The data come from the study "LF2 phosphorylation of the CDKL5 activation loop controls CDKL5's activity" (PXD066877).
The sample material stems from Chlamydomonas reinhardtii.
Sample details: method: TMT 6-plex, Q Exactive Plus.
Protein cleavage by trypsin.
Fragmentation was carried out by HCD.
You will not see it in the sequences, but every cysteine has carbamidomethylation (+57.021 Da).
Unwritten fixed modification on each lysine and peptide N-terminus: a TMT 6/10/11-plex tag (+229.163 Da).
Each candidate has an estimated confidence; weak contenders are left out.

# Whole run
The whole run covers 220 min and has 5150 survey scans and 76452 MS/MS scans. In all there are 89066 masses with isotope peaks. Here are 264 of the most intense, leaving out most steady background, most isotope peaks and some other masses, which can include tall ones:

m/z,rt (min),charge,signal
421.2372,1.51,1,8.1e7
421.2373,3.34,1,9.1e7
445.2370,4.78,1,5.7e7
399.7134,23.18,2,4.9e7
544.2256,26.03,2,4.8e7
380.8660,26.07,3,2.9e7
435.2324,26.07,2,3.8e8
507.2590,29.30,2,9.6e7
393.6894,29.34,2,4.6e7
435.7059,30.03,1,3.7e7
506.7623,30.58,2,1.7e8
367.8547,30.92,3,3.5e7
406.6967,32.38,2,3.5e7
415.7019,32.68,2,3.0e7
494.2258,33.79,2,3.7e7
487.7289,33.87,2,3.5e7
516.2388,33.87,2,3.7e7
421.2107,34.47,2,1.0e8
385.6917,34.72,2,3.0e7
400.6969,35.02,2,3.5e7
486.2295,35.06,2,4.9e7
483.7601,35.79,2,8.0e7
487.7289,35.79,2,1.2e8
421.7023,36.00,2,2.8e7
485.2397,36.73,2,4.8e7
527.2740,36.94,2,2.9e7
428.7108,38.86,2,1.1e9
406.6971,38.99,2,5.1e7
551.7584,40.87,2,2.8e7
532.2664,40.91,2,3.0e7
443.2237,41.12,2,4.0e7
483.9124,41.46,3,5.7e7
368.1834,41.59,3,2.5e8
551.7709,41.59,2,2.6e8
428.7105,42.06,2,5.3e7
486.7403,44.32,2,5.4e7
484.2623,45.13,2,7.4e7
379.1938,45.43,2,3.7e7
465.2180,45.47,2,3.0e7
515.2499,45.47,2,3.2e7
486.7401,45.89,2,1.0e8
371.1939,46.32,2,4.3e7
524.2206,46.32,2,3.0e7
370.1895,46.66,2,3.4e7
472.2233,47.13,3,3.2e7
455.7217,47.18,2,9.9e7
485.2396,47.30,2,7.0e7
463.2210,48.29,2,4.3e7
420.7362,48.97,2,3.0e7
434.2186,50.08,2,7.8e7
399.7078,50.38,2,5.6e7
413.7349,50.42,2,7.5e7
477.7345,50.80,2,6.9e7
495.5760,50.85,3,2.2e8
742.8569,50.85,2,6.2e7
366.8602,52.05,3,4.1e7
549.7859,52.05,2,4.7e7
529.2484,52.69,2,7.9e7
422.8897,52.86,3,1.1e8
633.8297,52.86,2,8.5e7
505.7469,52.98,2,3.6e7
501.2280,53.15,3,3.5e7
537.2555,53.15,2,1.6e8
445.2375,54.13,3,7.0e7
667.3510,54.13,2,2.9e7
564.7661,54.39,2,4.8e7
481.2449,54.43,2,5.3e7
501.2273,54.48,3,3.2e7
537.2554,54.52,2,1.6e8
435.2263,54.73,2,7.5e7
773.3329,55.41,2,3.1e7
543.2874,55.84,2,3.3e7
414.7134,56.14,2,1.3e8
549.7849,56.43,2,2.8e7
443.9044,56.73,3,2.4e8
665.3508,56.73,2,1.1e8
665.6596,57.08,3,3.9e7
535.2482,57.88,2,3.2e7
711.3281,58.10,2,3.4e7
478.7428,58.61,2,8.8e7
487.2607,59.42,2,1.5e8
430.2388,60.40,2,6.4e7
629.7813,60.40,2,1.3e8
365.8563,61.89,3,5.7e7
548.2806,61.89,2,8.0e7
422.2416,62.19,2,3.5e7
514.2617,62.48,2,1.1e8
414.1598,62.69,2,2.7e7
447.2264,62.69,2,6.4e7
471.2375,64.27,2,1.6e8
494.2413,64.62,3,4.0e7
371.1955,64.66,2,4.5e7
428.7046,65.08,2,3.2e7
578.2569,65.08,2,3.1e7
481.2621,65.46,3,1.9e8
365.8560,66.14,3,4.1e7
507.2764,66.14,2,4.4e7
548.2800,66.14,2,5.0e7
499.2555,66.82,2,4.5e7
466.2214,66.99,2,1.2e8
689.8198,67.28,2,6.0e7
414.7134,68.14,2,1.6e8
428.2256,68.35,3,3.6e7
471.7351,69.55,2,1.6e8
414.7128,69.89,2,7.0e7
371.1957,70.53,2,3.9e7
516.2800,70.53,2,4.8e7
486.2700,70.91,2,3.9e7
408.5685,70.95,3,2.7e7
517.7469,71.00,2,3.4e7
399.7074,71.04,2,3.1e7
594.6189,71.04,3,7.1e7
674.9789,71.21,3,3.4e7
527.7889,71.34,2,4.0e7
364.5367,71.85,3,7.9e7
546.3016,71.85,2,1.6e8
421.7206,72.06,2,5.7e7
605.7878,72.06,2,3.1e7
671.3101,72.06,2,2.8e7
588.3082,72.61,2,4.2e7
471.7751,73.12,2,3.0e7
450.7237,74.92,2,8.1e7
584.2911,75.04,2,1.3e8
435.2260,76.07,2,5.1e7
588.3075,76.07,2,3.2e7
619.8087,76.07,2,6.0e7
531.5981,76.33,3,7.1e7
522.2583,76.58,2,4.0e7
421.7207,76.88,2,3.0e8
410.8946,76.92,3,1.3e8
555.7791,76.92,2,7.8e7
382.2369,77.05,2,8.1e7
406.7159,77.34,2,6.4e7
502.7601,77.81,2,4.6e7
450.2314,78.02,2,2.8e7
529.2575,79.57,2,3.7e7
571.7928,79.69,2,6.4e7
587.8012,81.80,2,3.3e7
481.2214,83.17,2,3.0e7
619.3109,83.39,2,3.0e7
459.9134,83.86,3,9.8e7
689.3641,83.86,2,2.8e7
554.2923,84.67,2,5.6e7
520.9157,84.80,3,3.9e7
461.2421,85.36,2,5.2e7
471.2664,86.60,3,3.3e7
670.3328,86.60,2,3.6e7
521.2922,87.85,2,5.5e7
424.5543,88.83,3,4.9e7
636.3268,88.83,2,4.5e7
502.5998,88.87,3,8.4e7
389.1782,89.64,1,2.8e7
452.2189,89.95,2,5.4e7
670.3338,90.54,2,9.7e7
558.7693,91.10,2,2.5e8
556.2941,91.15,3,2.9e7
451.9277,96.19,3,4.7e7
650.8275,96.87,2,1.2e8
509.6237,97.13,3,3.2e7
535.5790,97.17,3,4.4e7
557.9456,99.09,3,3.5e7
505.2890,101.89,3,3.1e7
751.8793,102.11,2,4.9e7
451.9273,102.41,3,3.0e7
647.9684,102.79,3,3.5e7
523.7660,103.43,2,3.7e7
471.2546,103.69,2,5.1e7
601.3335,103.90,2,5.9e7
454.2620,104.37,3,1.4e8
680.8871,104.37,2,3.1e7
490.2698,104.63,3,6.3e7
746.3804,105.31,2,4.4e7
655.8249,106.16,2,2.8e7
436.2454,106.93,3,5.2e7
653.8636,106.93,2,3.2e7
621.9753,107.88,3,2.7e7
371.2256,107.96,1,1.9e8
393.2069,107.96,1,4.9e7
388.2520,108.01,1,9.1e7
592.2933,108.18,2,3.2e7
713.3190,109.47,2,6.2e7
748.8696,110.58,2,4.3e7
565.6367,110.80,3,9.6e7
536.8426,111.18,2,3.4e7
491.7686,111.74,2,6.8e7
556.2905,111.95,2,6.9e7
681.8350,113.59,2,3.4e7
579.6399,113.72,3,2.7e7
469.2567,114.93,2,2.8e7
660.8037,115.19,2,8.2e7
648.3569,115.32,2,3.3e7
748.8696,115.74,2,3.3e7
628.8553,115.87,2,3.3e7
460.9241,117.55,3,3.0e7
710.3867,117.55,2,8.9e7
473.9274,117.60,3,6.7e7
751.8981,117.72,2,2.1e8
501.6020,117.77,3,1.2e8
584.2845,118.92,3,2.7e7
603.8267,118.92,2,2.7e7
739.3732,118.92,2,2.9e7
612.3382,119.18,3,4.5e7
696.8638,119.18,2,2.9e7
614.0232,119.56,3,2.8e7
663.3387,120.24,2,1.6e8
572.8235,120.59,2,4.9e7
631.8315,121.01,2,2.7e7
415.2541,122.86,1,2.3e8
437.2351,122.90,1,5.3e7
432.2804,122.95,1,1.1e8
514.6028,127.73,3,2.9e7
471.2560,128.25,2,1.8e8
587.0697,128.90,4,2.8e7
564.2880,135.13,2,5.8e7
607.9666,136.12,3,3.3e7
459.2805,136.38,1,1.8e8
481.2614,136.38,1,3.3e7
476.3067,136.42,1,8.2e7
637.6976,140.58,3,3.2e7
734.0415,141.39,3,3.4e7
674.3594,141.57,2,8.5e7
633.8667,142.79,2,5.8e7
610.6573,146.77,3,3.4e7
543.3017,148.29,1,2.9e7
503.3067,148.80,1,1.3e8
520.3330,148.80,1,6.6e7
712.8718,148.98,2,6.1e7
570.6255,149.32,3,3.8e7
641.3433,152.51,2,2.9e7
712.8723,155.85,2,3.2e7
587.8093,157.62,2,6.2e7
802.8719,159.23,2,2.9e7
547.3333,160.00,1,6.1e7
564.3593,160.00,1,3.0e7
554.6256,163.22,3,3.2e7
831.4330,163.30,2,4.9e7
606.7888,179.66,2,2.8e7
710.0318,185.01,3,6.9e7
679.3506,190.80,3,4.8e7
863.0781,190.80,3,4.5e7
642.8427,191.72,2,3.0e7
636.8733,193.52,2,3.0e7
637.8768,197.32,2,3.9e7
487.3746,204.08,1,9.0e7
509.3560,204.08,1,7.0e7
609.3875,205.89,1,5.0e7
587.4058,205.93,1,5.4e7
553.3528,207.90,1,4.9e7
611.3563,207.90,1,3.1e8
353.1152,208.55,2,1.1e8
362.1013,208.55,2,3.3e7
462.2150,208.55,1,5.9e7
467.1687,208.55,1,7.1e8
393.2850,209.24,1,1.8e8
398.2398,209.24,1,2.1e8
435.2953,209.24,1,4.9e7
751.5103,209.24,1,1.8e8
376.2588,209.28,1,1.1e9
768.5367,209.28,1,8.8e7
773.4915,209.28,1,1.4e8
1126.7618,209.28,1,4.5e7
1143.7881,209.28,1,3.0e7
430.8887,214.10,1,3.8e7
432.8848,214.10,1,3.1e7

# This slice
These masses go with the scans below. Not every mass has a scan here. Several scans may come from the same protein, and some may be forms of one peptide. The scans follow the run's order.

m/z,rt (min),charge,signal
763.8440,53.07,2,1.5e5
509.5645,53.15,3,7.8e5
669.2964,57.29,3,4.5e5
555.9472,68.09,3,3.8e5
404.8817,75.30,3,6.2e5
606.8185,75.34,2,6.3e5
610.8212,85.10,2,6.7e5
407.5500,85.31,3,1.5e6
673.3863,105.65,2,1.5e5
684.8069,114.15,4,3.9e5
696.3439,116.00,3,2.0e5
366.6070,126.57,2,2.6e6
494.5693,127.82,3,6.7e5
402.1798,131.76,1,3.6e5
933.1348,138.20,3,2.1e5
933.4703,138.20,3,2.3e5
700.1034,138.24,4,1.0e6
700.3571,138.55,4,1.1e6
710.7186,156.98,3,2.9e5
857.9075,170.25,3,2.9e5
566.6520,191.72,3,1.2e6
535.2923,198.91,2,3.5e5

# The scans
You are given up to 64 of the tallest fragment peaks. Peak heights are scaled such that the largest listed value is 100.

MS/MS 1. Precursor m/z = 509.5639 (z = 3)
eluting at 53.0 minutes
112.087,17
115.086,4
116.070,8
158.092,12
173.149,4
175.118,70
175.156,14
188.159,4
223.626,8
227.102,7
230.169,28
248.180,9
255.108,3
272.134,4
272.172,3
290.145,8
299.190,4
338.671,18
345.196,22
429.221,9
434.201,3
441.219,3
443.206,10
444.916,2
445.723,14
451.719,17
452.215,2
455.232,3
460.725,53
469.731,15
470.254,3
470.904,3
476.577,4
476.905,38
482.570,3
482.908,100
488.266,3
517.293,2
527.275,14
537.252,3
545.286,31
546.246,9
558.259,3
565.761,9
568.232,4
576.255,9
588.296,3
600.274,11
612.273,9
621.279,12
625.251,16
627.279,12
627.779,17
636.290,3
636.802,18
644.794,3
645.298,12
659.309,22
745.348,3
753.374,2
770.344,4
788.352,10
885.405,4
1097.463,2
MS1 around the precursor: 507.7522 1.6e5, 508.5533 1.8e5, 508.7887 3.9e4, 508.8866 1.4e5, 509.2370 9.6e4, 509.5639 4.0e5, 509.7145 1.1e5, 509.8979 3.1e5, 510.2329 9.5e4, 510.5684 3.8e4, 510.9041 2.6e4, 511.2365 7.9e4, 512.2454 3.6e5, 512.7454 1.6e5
Peaks accounted for: y1 at 175.118, y2 at 290.145, y3^2 at 223.626, y5^2 at 338.671, y7^2 at 451.719, y10^2 at 537.252, y11^2 at 565.761, b4 at 568.232, b5 at 625.251, y1-NH3 at 158.092, y2-H2O at 272.134, y3-NH3 at 429.221, y4-NH3 at 558.259, y5-NH3 at 659.309, y6-NH3 at 788.352, y7-NH3 at 885.405, y7-NH3^2 at 443.206, b4-H3PO4 at 470.254, b5-H3PO4 at 527.275, b7-H3PO4 at 753.374, parent-H3PO4^3 at 476.905, imm. R-NH3 at 112.087, intact tag at 230.169
Matches:
  S(+79.97)GGGGPETERDR [0.99]
Protein: Uncharacterized protein (CHLRE_02g092650v5, A8I9E5)

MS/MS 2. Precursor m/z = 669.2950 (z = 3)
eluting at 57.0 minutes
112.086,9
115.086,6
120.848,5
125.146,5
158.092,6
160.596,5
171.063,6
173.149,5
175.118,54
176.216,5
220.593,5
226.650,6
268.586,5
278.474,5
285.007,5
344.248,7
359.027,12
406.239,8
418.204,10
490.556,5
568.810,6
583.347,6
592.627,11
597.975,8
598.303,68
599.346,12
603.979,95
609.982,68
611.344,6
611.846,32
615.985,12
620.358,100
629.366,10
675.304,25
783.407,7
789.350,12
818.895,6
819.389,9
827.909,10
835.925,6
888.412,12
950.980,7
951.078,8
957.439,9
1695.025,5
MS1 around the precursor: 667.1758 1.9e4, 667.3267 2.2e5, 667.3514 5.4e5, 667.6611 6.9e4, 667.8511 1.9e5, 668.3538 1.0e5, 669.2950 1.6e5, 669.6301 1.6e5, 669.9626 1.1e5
Peaks accounted for: none
Matches: unknown

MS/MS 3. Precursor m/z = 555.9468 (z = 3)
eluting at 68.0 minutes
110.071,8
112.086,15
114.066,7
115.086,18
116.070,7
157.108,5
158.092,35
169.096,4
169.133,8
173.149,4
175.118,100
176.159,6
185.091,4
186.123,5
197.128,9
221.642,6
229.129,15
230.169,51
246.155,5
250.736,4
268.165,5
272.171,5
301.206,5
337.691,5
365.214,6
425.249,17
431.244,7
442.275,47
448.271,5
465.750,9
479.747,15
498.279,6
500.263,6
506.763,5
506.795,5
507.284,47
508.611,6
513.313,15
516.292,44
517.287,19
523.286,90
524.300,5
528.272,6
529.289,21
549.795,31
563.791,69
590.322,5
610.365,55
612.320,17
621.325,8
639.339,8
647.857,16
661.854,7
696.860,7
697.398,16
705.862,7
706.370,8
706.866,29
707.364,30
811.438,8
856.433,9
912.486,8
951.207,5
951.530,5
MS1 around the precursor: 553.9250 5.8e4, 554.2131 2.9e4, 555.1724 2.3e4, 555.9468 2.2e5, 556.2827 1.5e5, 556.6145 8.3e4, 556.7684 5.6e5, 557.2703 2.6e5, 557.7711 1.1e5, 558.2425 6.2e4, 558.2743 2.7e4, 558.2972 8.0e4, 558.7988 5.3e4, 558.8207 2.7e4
Peaks accounted for: y1 at 175.118, y2 at 246.155, y4 at 442.275, y4^2 at 221.642, y5 at 513.313, y6 at 610.365, y7 at 697.398, y8 at 811.438, y9 at 912.486, b2 at 431.244, y1-H2O at 157.108, y1-NH3 at 158.092, y2-NH3 at 229.129, y4-NH3 at 425.249, b3-H3PO4 at 500.263, b7-H3PO4^2 at 479.747, b8-H3PO4^2 at 528.272, b9-H3PO4^2 at 563.791, b10-H3PO4^2 at 612.320, b11-H3PO4^2 at 661.854, parent-H3PO4^3 at 523.286, internal PA at 169.096, internal PV-CO at 169.133, internal SP at 185.091, internal PV at 197.128, internal APV at 268.165, internal PAPV at 365.214, imm. R-NH3 at 112.086, intact tag at 230.169
Matches:
  SNS(+79.97)RTNSPAPVAR [0.65]
  S(+79.97)NSRTNSPAPVAR [0.15]
  SNSRT(+79.97)NSPAPVAR [0.15]
Localization is not certain.
Protein: Uncharacterized protein (CHLRE_09g399701v5, A0A2K3DEX7)

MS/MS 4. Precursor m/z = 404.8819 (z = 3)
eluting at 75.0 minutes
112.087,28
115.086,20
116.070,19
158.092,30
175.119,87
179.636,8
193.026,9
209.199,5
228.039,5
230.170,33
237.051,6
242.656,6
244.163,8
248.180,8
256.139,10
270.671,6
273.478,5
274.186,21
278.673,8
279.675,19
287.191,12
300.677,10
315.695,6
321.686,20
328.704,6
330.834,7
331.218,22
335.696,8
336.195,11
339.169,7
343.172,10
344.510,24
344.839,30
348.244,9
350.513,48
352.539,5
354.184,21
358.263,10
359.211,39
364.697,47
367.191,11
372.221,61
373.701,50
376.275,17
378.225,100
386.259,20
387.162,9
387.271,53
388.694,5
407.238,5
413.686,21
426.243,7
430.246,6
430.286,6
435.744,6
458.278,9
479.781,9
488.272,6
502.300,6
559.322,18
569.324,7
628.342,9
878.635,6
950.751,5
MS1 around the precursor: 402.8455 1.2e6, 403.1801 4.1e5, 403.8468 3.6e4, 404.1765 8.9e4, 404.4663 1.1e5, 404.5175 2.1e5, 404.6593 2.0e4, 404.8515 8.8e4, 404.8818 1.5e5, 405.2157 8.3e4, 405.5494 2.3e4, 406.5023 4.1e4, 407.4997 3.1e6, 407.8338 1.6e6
Peaks accounted for: y1 at 175.119, y2 at 274.186, y3 at 387.271, y4 at 502.300, y5 at 559.322, b1 at 331.218, b2^2 at 244.163, b5^2 at 413.686, y1-NH3 at 158.092, y6-H3PO4 at 628.342, b3-H3PO4^2 at 278.673, b5-H3PO4^2 at 364.697, parent-H3PO4^3 at 372.221, imm. R-NH3 at 112.087, intact tag at 230.170
Matches:
  TRS(+79.97)GDLVR [0.99]
Protein: arginine--tRNA ligase (CHLRE_03g143887v5, A0A2K3DV46)

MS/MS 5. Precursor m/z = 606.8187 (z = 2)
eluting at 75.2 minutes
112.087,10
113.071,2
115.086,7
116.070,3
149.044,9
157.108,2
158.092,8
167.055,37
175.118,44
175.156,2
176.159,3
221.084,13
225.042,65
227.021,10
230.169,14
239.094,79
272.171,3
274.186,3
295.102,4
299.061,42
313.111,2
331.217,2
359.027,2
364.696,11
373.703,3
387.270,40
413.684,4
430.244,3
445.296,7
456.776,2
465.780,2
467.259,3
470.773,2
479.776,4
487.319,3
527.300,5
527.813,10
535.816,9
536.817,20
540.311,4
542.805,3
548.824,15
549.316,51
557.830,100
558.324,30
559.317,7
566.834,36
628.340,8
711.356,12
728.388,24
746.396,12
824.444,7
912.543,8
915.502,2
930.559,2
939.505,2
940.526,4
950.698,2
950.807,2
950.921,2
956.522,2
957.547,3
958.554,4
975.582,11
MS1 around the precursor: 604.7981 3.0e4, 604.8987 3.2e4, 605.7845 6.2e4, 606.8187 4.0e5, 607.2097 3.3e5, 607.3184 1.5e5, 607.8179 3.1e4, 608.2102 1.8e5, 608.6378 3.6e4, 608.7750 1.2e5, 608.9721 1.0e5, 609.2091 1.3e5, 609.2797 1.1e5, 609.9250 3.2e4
The same neutral mass as scan 4, at another charge and at about the same time. Shared peaks include that scan's b1, b5^2, y1, y2, y3 and y5.
Peaks accounted for: y1 at 175.118, y2 at 274.186, y3 at 387.270, y5 at 559.317, b1 at 331.217, b2 at 487.319, b5^2 at 413.684, y1-H2O at 157.108, y1-NH3 at 158.092, y6-H3PO4 at 628.340, b5-H3PO4 at 728.388, b5-H3PO4^2 at 364.696, b7-H3PO4^2 at 470.773, parent-H3PO4^2 at 557.830, imm. R-NH3 at 112.087, intact tag at 230.169
Matches:
  TRS(+79.97)GDLVR [0.99]
Protein: arginine--tRNA ligase (CHLRE_03g143887v5, A0A2K3DV46)

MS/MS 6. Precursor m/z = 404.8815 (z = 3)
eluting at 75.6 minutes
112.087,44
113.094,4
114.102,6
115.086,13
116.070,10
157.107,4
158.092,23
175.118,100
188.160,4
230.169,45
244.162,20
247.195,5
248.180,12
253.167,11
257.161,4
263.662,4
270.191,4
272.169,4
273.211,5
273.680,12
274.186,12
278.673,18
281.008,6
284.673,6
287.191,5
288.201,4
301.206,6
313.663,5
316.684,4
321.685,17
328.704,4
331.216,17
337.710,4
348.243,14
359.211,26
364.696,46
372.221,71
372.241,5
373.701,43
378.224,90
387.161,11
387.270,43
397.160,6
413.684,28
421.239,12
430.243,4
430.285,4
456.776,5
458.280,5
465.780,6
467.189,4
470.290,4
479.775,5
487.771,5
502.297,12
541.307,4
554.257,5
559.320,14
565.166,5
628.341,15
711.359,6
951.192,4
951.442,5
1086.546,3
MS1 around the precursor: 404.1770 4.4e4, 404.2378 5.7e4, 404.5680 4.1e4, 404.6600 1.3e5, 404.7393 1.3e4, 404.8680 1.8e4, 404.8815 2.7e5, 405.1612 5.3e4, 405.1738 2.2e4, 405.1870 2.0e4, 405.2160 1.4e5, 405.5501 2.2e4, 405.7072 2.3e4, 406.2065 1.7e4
Same neutral mass as scan 5, in a different charge state and at about the same time. Recurring here: scan 5's b1, b5^2, y1, y2, y3 and y5.
Peaks accounted for: y1 at 175.118, y2 at 274.186, y3 at 387.270, y4 at 502.297, y5 at 559.320, b1 at 331.216, b2^2 at 244.162, b5^2 at 413.684, y1-H2O at 157.107, y1-NH3 at 158.092, y2-NH3 at 257.161, y5-H2O at 541.307, y6-H3PO4 at 628.341, b2-NH3 at 470.290, b3-H3PO4^2 at 278.673, b5-H3PO4^2 at 364.696, b6-H3PO4^2 at 421.239, parent-H3PO4^3 at 372.221, imm. R-NH3 at 112.087, intact tag at 230.169
Matches:
  TRS(+79.97)GDLVR [0.99]
Protein: arginine--tRNA ligase (CHLRE_03g143887v5, A0A2K3DV46)

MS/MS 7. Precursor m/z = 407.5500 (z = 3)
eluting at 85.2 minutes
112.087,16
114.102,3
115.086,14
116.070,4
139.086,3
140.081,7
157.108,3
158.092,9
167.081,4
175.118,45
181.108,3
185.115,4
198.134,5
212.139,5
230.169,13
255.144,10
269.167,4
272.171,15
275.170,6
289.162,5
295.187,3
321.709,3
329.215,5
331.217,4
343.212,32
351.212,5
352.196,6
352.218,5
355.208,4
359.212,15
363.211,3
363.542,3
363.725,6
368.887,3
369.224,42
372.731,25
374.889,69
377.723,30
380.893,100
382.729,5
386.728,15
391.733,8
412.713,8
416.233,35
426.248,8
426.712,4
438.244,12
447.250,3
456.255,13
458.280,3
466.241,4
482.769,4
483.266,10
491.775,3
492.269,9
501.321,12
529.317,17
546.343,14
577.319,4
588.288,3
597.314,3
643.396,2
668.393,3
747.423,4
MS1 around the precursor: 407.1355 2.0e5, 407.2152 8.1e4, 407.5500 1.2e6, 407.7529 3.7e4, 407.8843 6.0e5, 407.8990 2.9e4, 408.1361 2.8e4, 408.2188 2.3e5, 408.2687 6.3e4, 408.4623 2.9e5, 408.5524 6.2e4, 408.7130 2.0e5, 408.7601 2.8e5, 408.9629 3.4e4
Peaks accounted for: y1 at 175.118, y2 at 272.171, y3 at 369.224, y3^2 at 185.115, b1 at 359.212, b2 at 416.233, b3 at 529.317, b4^2 at 343.212, b5^2 at 426.712, y1-H2O at 157.108, y1-NH3 at 158.092, y2-NH3 at 255.144, y3-H2O at 351.212, y3-NH3 at 352.196, y4-H3PO4 at 438.244, y7-H3PO4^2 at 382.729, b4-NH3 at 668.393, b5-H3PO4^2 at 377.723, b6-H3PO4^2 at 426.248, a1 at 331.217, a3 at 501.321, parent-H3PO4^3 at 374.889, imm. R-NH3 at 112.087, intact tag at 230.169
Matches:
  EGLRS(+79.97)PPR [0.99]
Protein: Cyclic nucleotide-binding domain-containing protein (CHLRE_07g343400v5, A0A2K3DKS7)

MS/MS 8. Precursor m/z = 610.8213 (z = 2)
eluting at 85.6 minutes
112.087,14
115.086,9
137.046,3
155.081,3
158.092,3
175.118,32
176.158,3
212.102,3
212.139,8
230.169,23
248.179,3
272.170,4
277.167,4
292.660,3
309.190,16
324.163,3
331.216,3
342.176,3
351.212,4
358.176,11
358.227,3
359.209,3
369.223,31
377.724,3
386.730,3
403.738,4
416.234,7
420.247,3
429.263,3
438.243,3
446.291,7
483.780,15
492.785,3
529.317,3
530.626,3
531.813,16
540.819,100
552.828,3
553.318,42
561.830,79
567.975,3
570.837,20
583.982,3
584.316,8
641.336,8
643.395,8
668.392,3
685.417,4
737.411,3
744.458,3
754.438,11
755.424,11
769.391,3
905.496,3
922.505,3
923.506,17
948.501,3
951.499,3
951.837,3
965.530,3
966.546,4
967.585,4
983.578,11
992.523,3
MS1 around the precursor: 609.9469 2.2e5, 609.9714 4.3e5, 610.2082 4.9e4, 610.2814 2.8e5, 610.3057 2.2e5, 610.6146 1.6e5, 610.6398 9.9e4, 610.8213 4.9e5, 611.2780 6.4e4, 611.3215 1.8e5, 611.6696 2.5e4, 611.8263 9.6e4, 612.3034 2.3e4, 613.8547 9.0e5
Same neutral mass as scan 7, in a different charge state and at about the same time. Shared peaks include scan 7's b1, b2, b3, y1, y2 and y3.
Peaks accounted for: y1 at 175.118, y2 at 272.170, y3 at 369.223, b1 at 359.209, b2 at 416.234, b3 at 529.317, b4 at 685.417, y1-NH3 at 158.092, y3-H2O at 351.212, y4-H3PO4 at 438.243, b4-NH3 at 668.392, b5-H3PO4 at 754.438, b5-H3PO4^2 at 377.724, a1 at 331.216, parent-H3PO4^2 at 561.830, imm. R-NH3 at 112.087, intact tag at 230.169
Matches:
  EGLRS(+79.97)PPR [0.99]
Protein: Cyclic nucleotide-binding domain-containing protein (CHLRE_07g343400v5, A0A2K3DKS7)

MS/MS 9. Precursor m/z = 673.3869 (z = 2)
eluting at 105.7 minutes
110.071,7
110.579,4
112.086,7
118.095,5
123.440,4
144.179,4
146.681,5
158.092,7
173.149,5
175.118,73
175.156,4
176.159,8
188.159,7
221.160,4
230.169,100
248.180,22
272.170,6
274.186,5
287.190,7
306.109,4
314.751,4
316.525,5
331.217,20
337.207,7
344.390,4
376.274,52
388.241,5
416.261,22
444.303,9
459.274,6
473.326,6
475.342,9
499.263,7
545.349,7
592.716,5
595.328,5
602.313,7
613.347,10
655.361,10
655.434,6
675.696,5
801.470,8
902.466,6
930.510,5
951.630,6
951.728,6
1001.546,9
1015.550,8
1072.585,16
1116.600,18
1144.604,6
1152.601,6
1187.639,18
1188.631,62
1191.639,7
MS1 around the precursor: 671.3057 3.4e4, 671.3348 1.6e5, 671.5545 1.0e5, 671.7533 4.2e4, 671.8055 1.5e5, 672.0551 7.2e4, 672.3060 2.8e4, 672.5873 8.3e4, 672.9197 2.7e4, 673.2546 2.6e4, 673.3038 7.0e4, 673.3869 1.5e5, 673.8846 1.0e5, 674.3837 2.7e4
Peaks accounted for: y1 at 175.118, y2 at 274.186, y4 at 416.261, y8 at 902.466, y9 at 1015.550, b1 at 331.217, b2 at 444.303, b3 at 545.349, b5 at 801.470, b6 at 930.510, b7 at 1001.546, b8 at 1072.585, y1-NH3 at 158.092, imm. R-NH3 at 112.086, intact tag at 230.169
Matches:
  TLTQQEAAVR [0.99]
Protein: Serine/threonine-protein phosphatase (CHLRE_09g391023v5, A0A2K3DE67)

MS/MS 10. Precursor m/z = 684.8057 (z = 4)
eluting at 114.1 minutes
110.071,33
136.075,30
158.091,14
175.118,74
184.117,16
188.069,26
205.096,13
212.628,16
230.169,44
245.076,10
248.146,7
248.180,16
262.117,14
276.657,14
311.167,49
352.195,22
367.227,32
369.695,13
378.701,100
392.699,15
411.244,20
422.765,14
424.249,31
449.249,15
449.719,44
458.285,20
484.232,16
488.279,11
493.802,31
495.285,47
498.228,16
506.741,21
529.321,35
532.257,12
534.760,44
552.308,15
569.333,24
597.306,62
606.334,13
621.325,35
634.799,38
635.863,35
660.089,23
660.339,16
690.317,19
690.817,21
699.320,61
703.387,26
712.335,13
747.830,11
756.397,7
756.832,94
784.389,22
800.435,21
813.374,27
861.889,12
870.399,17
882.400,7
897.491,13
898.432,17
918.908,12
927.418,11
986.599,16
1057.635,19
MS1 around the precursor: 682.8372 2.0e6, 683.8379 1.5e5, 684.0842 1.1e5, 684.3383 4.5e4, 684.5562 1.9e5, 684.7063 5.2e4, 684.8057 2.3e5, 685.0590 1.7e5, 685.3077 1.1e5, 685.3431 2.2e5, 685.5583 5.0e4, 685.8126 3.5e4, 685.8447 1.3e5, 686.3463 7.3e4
Peaks accounted for: y1 at 175.118, y3 at 411.244, y5 at 597.306, y6 at 712.335, y9^2 at 534.760, y11^2 at 634.799, y12^2 at 699.320, y13^2 at 756.832, y14^2 at 813.374, y15^2 at 870.399, y16^2 at 927.418, b1 at 367.227, b1^2 at 184.117, b2 at 424.249, b2^2 at 212.628, b3 at 495.285, b3^2 at 248.146, b4 at 552.308, b4^2 at 276.657, y1-NH3 at 158.091, y12-H2O^2 at 690.317, y13-H2O^2 at 747.830, y15-NH3^2 at 861.889, y16-NH3^2 at 918.908, b5-H3PO4 at 621.325, b5-H3PO4^2 at 311.167, b6-H3PO4 at 784.389, b6-H3PO4^2 at 392.699, b7-H3PO4 at 898.432, b7-H3PO4^2 at 449.719, b8-H3PO4^2 at 506.741, internal DE at 245.076, imm. H at 110.071, imm. Y at 136.075, intact tag at 230.169, y12-H2O^2 isotope at 690.817
Matches:
  HGAGS(+79.97)YNNLDEAEAREDGEHVR isolated at M+1 [0.99]
Protein: Cyclic nucleotide-binding domain-containing protein (CHLRE_07g343400v5, A0A2K3DKS7)

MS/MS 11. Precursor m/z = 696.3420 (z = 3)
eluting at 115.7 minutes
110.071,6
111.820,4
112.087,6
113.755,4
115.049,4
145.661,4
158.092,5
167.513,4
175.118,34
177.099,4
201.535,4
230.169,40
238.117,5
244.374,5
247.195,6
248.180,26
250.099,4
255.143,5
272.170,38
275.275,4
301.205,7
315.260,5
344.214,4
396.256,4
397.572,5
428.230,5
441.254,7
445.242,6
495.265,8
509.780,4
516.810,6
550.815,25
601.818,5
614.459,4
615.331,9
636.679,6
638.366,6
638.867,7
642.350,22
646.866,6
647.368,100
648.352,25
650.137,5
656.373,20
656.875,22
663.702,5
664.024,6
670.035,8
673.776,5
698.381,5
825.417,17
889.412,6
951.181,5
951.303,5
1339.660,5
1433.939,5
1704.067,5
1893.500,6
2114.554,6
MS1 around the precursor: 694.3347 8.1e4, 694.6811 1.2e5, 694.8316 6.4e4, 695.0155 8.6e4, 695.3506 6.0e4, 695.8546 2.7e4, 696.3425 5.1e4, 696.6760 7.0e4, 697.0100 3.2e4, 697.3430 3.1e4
Peaks accounted for: none
Matches: no confident match

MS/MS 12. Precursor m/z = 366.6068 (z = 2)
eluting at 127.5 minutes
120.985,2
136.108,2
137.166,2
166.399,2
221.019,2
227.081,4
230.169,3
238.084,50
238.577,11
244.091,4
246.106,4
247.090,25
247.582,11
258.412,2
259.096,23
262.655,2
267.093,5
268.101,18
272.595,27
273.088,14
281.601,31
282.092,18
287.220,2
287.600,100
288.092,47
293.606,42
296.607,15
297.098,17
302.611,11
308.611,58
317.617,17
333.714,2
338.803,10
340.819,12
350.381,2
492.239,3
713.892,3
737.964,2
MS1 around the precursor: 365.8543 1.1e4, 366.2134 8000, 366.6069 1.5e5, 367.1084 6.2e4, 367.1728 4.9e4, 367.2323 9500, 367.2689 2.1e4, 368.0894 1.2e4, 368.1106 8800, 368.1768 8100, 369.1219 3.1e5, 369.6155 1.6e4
Peaks accounted for: none
Matches: unassigned

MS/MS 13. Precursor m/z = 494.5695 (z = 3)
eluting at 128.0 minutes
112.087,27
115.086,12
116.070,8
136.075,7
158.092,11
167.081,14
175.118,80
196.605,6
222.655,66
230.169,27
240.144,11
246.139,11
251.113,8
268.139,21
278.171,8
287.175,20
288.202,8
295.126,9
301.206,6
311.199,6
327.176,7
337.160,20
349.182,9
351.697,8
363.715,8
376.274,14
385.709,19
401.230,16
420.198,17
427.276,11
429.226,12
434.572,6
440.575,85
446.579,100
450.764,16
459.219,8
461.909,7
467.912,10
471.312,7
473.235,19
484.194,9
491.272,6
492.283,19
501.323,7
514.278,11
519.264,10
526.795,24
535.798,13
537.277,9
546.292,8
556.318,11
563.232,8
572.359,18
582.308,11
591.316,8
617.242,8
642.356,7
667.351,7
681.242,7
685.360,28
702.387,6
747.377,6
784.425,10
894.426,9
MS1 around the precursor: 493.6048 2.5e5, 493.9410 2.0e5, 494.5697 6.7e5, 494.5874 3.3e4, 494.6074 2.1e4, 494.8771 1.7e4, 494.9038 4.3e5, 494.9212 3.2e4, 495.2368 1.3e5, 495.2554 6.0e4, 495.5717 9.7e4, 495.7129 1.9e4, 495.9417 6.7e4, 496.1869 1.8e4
Peaks accounted for: none
Matches: unassigned

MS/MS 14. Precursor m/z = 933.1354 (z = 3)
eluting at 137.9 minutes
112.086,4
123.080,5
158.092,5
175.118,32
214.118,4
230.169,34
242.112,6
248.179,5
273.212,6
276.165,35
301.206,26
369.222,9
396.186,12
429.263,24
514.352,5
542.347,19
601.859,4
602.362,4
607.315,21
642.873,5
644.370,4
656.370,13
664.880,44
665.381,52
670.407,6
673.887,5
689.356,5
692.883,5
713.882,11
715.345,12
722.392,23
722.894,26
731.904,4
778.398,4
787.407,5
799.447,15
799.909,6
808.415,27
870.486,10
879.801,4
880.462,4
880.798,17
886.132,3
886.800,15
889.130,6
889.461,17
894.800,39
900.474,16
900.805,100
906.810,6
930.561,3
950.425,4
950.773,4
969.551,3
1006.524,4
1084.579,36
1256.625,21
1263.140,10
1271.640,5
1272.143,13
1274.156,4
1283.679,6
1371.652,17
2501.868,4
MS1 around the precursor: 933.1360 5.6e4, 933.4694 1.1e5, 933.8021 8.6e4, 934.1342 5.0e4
Peaks accounted for: y1 at 175.118, y2 at 276.165, y6 at 689.356, y8^2 at 601.859, b1 at 301.206, b2 at 429.263, b3 at 542.347, b4 at 670.407, b5 at 799.447, b6 at 870.486, b7 at 969.551, b8 at 1084.579, b10 at 1256.625, b11 at 1371.652, y1-NH3 at 158.092, y10-H3PO4^2 at 664.880, y11-H3PO4^2 at 722.392, y13-H3PO4^2 at 808.415, b20-H3PO4^2 at 1263.140, a1 at 273.212, a3 at 514.352, parent-H3PO4^3 at 900.474, imm. R-NH3 at 112.086, intact tag at 230.169, y8^2 isotope at 602.362, y10-H3PO4^2 isotope at 665.381, y11-H3PO4^2 isotope at 722.894
Matches:
  AQLQEAVDGDDGS(+79.97)KRGVQETR [0.99]
Protein: Uncharacterized protein (CHLRE_12g534050v5, A0A2K3D506)

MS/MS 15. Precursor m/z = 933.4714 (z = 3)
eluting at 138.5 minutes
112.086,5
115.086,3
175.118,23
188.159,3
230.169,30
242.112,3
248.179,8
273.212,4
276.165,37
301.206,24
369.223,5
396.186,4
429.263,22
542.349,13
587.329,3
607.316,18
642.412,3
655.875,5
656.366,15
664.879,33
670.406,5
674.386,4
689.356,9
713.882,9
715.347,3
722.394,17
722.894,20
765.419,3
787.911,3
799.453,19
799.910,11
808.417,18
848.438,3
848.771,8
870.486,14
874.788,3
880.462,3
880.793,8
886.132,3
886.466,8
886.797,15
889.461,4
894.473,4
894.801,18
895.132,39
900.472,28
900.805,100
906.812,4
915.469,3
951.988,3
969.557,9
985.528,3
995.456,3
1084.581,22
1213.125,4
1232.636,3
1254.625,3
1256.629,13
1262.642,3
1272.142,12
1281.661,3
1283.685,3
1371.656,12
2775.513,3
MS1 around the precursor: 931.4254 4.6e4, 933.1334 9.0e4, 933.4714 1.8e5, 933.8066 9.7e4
Peaks accounted for: y1 at 175.118, y2 at 276.165, y6 at 689.356, b1 at 301.206, b2 at 429.263, b3 at 542.349, b4 at 670.406, b5 at 799.453, b6 at 870.486, b7 at 969.557, b8 at 1084.581, b10 at 1256.629, b11 at 1371.656, y10-H3PO4^2 at 664.879, y11-H3PO4^2 at 722.394, y13-H3PO4^2 at 808.417, y15-H3PO4^2 at 915.469, a1 at 273.212, a4 at 642.412, parent-H3PO4^3 at 900.472, imm. R-NH3 at 112.086, intact tag at 230.169, y11-H3PO4^2 isotope at 722.894, parent-H3PO4^3 isotope at 900.805
Matches:
  AQLQEAVDGDDGS(+79.97)KRGVQETR isolated at M+1 [0.99]
Protein: Uncharacterized protein (CHLRE_12g534050v5, A0A2K3D506)

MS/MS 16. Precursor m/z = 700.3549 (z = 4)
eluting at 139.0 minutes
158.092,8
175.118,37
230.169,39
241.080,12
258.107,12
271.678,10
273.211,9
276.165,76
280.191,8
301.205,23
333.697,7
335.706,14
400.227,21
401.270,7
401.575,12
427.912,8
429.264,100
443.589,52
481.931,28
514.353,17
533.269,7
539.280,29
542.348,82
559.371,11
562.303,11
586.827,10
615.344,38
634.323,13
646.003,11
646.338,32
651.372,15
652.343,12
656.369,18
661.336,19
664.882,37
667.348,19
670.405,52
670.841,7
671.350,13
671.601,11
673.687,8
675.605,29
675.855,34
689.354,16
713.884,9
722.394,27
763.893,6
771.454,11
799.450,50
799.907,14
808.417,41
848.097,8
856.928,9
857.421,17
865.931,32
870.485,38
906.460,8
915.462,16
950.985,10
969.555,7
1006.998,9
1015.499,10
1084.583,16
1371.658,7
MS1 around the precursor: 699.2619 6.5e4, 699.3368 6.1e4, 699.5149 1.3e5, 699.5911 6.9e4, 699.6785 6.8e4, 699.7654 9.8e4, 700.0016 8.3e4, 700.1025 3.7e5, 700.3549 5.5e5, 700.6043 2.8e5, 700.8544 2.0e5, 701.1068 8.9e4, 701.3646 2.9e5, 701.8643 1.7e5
Peaks accounted for: y1 at 175.118, y2 at 276.165, y4 at 533.269, y6 at 689.354, y8^3 at 401.575, b1 at 301.205, b2 at 429.264, b3 at 542.348, b4 at 670.405, b5 at 799.450, b6 at 870.485, b7 at 969.555, b8 at 1084.583, b11 at 1371.658, y1-NH3 at 158.092, y6-H2O at 671.350, y10-H3PO4^2 at 664.882, y11-H3PO4^2 at 722.394, y13-H3PO4^2 at 808.417, y14-H3PO4^2 at 865.931, y15-H3PO4^2 at 915.462, y16-H3PO4^2 at 950.985, y17-H3PO4^2 at 1015.499, a1 at 273.211, a2 at 401.270, a3 at 514.353, a5 at 771.454, parent-H3PO4^4 at 675.605, internal QE at 258.107, intact tag at 230.169, parent-H3PO4^4 isotope at 675.855
Matches:
  AQLQEAVDGDDGS(+79.97)KRGVQETR isolated at M+1 [0.99]
Protein: Uncharacterized protein (CHLRE_12g534050v5, A0A2K3D506)

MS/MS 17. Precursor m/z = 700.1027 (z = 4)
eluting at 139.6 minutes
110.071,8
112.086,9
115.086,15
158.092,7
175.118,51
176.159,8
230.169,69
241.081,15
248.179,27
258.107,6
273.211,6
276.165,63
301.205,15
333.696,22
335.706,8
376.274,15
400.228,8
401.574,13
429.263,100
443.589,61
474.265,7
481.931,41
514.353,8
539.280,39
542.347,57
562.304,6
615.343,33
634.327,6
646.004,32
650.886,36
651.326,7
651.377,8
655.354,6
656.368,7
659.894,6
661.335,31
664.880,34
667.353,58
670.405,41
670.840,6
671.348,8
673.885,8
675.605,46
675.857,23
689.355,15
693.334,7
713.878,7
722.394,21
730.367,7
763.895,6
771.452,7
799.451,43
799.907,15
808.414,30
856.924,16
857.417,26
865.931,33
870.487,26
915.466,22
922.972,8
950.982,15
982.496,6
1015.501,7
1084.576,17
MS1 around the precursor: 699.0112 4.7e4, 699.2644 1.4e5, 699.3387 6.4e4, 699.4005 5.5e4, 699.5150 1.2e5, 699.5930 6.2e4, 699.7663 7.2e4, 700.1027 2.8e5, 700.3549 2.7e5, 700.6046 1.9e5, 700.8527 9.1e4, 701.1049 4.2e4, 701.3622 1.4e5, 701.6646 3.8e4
The same neutral mass as scan 14, in a different charge state, but 2 min later. Shared peaks include scan 14's b3, b4, b5, b6, b8, y1, y2 and y6.
Peaks accounted for: y1 at 175.118, y2 at 276.165, y6 at 689.355, y8^3 at 401.574, b1 at 301.205, b2 at 429.263, b3 at 542.347, b4 at 670.405, b5 at 799.451, b6 at 870.487, b8 at 1084.576, y1-NH3 at 158.092, y6-H2O at 671.348, y10-H3PO4^2 at 664.880, y11-H3PO4^2 at 722.394, y13-H3PO4^2 at 808.414, y14-H3PO4^2 at 865.931, y15-H3PO4^2 at 915.466, y16-H3PO4^2 at 950.982, y17-H3PO4^2 at 1015.501, a1 at 273.211, a3 at 514.353, a5 at 771.452, parent-H3PO4^4 at 675.605, internal QE at 258.107, imm. R-NH3 at 112.086, intact tag at 230.169, parent-H3PO4^4 isotope at 675.857
Matches:
  AQLQEAVDGDDGS(+79.97)KRGVQETR [0.98]
Protein: Uncharacterized protein (CHLRE_12g534050v5, A0A2K3D506)

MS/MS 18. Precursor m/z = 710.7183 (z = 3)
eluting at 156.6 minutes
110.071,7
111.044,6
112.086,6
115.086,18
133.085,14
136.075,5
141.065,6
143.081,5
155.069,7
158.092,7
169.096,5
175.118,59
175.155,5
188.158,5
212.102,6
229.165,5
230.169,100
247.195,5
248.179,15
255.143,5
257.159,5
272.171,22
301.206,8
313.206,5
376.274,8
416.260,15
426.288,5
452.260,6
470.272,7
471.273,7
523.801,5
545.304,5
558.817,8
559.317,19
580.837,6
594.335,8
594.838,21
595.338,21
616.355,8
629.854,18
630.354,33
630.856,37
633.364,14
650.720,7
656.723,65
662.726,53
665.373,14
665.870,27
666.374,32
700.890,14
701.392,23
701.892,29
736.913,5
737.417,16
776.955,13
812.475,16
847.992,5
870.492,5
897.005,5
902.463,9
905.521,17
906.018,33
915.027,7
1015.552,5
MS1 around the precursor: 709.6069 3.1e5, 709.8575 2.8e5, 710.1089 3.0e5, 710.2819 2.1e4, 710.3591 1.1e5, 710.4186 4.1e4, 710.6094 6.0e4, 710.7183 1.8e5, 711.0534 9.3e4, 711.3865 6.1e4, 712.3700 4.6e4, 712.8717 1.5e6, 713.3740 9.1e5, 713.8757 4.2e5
Compared with scan 9, this peptide measures about 784.37 Da heavier. Recurring here: that scan's y1, y4, y8 and y9.
Peaks accounted for: y1 at 175.118, y4 at 416.260, y5 at 545.304, y8 at 902.463, y9 at 1015.552, b7^2 at 665.373, y1-NH3 at 158.092, y2-NH3 at 257.159, b2-CH4SO at 426.288, b3-H3PO4 at 559.317, imm. R-NH3 at 112.086, intact tag at 230.169
Matches:
  M(+15.99)LS(+79.97)KTLTQQEAAVR [0.70]
  M(+15.99)LSKT(+79.97)LTQQEAAVR [0.15]
  something else [0.15]
Localization is not certain.
Protein: Serine/threonine-protein phosphatase (CHLRE_09g391023v5, A0A2K3DE67)

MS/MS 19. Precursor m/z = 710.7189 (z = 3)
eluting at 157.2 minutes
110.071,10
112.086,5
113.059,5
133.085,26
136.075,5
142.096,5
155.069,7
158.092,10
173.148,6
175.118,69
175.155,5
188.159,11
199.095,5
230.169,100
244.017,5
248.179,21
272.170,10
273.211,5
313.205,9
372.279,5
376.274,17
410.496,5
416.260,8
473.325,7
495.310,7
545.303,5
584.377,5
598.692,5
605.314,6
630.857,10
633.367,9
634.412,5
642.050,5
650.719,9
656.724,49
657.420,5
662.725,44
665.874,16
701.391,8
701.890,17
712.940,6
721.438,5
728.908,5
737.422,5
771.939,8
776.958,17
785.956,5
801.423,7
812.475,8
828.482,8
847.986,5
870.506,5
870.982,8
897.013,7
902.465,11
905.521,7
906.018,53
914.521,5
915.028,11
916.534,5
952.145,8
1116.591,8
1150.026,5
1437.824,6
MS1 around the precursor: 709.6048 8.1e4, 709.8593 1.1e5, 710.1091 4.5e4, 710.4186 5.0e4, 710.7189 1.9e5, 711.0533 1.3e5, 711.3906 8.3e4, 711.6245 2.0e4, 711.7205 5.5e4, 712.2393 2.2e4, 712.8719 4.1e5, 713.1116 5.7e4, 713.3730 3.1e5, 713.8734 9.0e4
Compared with scan 9, the neutral mass is about 784.38 Da heavier. The peaks in common include scan 9's y1, y4 and y8.
Peaks accounted for: y1 at 175.118, y4 at 416.260, y5 at 545.303, y7 at 801.423, y8 at 902.465, y10 at 1116.591, y11^2 at 737.422, y1-NH3 at 158.092, y11-NH3^2 at 728.908, y12-H3PO4^2 at 771.939, y13-H3PO4^2 at 828.482, imm. R-NH3 at 112.086, intact tag at 230.169
Matches:
  M(+15.99)LS(+79.97)KTLTQQEAAVR [0.90]
Protein: Serine/threonine-protein phosphatase (CHLRE_09g391023v5, A0A2K3DE67)

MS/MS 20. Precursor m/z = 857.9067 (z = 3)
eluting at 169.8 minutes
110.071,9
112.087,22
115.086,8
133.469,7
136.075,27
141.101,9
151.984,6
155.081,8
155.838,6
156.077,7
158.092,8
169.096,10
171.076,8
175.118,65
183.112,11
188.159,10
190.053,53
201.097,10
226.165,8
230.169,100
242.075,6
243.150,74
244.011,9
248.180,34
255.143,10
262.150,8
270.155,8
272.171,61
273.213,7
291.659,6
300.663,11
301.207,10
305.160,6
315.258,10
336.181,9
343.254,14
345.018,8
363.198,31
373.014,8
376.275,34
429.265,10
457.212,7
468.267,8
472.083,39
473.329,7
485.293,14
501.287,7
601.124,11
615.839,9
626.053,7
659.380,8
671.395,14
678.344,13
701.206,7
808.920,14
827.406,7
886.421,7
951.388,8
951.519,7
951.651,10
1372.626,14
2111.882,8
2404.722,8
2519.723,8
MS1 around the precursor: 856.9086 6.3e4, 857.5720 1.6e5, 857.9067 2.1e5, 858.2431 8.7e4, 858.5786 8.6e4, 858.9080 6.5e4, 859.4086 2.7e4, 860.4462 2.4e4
Peaks accounted for: none
Matches: not identified

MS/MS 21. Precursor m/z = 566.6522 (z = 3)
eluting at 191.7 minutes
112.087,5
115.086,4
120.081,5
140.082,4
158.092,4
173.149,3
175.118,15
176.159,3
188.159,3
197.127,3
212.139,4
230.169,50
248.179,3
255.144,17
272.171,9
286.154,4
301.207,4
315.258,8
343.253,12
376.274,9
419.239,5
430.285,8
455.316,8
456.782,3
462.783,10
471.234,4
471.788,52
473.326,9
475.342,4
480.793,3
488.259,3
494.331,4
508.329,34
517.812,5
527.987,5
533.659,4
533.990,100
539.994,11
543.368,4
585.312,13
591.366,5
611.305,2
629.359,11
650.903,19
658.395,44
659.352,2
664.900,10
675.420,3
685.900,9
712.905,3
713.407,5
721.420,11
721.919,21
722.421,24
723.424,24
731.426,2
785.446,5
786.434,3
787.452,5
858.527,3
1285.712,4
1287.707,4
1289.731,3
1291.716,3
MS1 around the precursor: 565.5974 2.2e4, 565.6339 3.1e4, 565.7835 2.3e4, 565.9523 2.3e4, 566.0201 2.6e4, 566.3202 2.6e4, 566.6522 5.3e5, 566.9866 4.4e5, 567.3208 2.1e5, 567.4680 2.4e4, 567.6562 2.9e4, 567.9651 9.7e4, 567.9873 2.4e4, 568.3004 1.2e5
Peaks accounted for: y1 at 175.118, y2 at 272.171, y3 at 419.239, b1 at 343.253, b2 at 430.285, b3 at 543.368, b4 at 658.395, b5^2 at 508.329, y1-NH3 at 158.092, y2-NH3 at 255.144, y4-H3PO4 at 488.259, y5-H3PO4 at 585.312, y6-H3PO4^2 at 471.788, y9-H3PO4^2 at 629.359, b7-H3PO4^2 at 591.366, b8-H3PO4^2 at 664.900, a1 at 315.258, parent-H3PO4^3 at 533.990, internal KP at 455.316, imm. R-NH3 at 112.087, imm. F at 120.081, intact tag at 230.169
Matches:
  LSIDKPS(+79.97)FPR [0.99]
Protein: MDR-like ABC transporter (CHLRE_17g725200v5, A0A2K3CQM8)

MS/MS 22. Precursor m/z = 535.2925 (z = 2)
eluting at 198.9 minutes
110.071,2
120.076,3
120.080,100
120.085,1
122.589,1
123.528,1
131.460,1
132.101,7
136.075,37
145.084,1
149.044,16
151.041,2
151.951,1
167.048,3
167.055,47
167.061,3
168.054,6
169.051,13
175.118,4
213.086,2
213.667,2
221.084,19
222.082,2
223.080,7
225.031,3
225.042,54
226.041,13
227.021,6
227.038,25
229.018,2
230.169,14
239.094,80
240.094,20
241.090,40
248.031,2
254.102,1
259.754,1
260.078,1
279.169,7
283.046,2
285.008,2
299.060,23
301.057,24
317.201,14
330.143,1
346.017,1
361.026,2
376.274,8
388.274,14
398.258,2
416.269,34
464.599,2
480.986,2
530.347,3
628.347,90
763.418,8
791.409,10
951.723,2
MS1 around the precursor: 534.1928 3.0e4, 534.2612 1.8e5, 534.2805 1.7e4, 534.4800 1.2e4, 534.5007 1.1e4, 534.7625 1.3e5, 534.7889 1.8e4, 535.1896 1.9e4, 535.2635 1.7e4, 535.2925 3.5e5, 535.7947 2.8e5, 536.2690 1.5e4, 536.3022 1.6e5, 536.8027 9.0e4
Peaks accounted for: y1 at 132.101, y2 at 279.169, b1 at 317.201, b2 at 416.269, b4 at 628.347, b5 at 791.409, b2-H2O at 398.258, a2 at 388.274, a5 at 763.418, imm. F at 120.080, imm. Y at 136.075, intact tag at 230.169
Matches:
  SVPDYFL [0.90]
Protein: Serine/threonine-protein phosphatase (CHLRE_09g391023v5, A0A2K3DE67)

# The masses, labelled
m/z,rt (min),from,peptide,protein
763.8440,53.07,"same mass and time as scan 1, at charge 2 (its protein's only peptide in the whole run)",S(+79.97)GGGGPETERDR,Uncharacterized protein (A8I9E5) (rests on one peptide)
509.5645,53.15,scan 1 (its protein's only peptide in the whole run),S(+79.97)GGGGPETERDR,Uncharacterized protein (A8I9E5) (rests on one peptide)
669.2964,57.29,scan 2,unknown,-
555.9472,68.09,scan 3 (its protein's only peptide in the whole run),SNS(+79.97)RTNSPAPVAR (site uncertain),Uncharacterized protein (A0A2K3DEX7) (rests on one peptide)
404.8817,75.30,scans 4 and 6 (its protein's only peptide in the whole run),TRS(+79.97)GDLVR,arginine--tRNA ligase (A0A2K3DV46) (rests on one peptide)
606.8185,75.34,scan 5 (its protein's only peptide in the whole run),TRS(+79.97)GDLVR,arginine--tRNA ligase (A0A2K3DV46) (rests on one peptide)
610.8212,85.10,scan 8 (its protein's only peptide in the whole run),EGLRS(+79.97)PPR,Cyclic nucleotide-binding domain-containing protein (A0A2K3DKS7) (rests on one peptide)
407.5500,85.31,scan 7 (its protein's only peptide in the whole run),EGLRS(+79.97)PPR,Cyclic nucleotide-binding domain-containing protein (A0A2K3DKS7) (rests on one peptide)
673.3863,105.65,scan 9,TLTQQEAAVR,Serine/threonine-protein phosphatase (A0A2K3DE67)
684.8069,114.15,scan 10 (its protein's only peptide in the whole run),HGAGS(+79.97)YNNLDEAEAREDGEHVR isolated at M+1,Cyclic nucleotide-binding domain-containing protein (A0A2K3DKS7) (rests on one peptide)
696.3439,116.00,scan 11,unknown,-
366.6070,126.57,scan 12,unknown,-
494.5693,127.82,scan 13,unknown,-
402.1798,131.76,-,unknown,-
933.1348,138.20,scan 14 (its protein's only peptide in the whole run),AQLQEAVDGDDGS(+79.97)KRGVQETR,Uncharacterized protein (A0A2K3D506) (rests on one peptide)
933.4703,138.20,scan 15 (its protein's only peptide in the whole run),AQLQEAVDGDDGS(+79.97)KRGVQETR isolated at M+1,Uncharacterized protein (A0A2K3D506) (rests on one peptide)
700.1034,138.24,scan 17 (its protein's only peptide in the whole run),AQLQEAVDGDDGS(+79.97)KRGVQETR,Uncharacterized protein (A0A2K3D506) (rests on one peptide)
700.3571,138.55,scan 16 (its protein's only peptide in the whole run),AQLQEAVDGDDGS(+79.97)KRGVQETR isolated at M+1,Uncharacterized protein (A0A2K3D506) (rests on one peptide)
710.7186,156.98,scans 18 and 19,M(+15.99)LS(+79.97)KTLTQQEAAVR,Serine/threonine-protein phosphatase (A0A2K3DE67)
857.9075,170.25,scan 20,unknown,-
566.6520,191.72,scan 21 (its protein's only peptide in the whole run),LSIDKPS(+79.97)FPR,MDR-like ABC transporter (A0A2K3CQM8) (rests on one peptide)
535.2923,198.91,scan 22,SVPDYFL,Serine/threonine-protein phosphatase (A0A2K3DE67)

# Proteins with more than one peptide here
- Scans 7, 8 and 10: 2 peptides of Cyclic nucleotide-binding domain-containing protein (CHLRE_07g343400v5, A0A2K3DKS7). These scans cover residues 340-347 and 485-506 of its 1470 residues.
- Scans 9, 18, 19 and 22: 3 peptides of Serine/threonine-protein phosphatase (CHLRE_09g391023v5, A0A2K3DE67). These scans cover residues 1-14 and 309-315 of its 315 residues.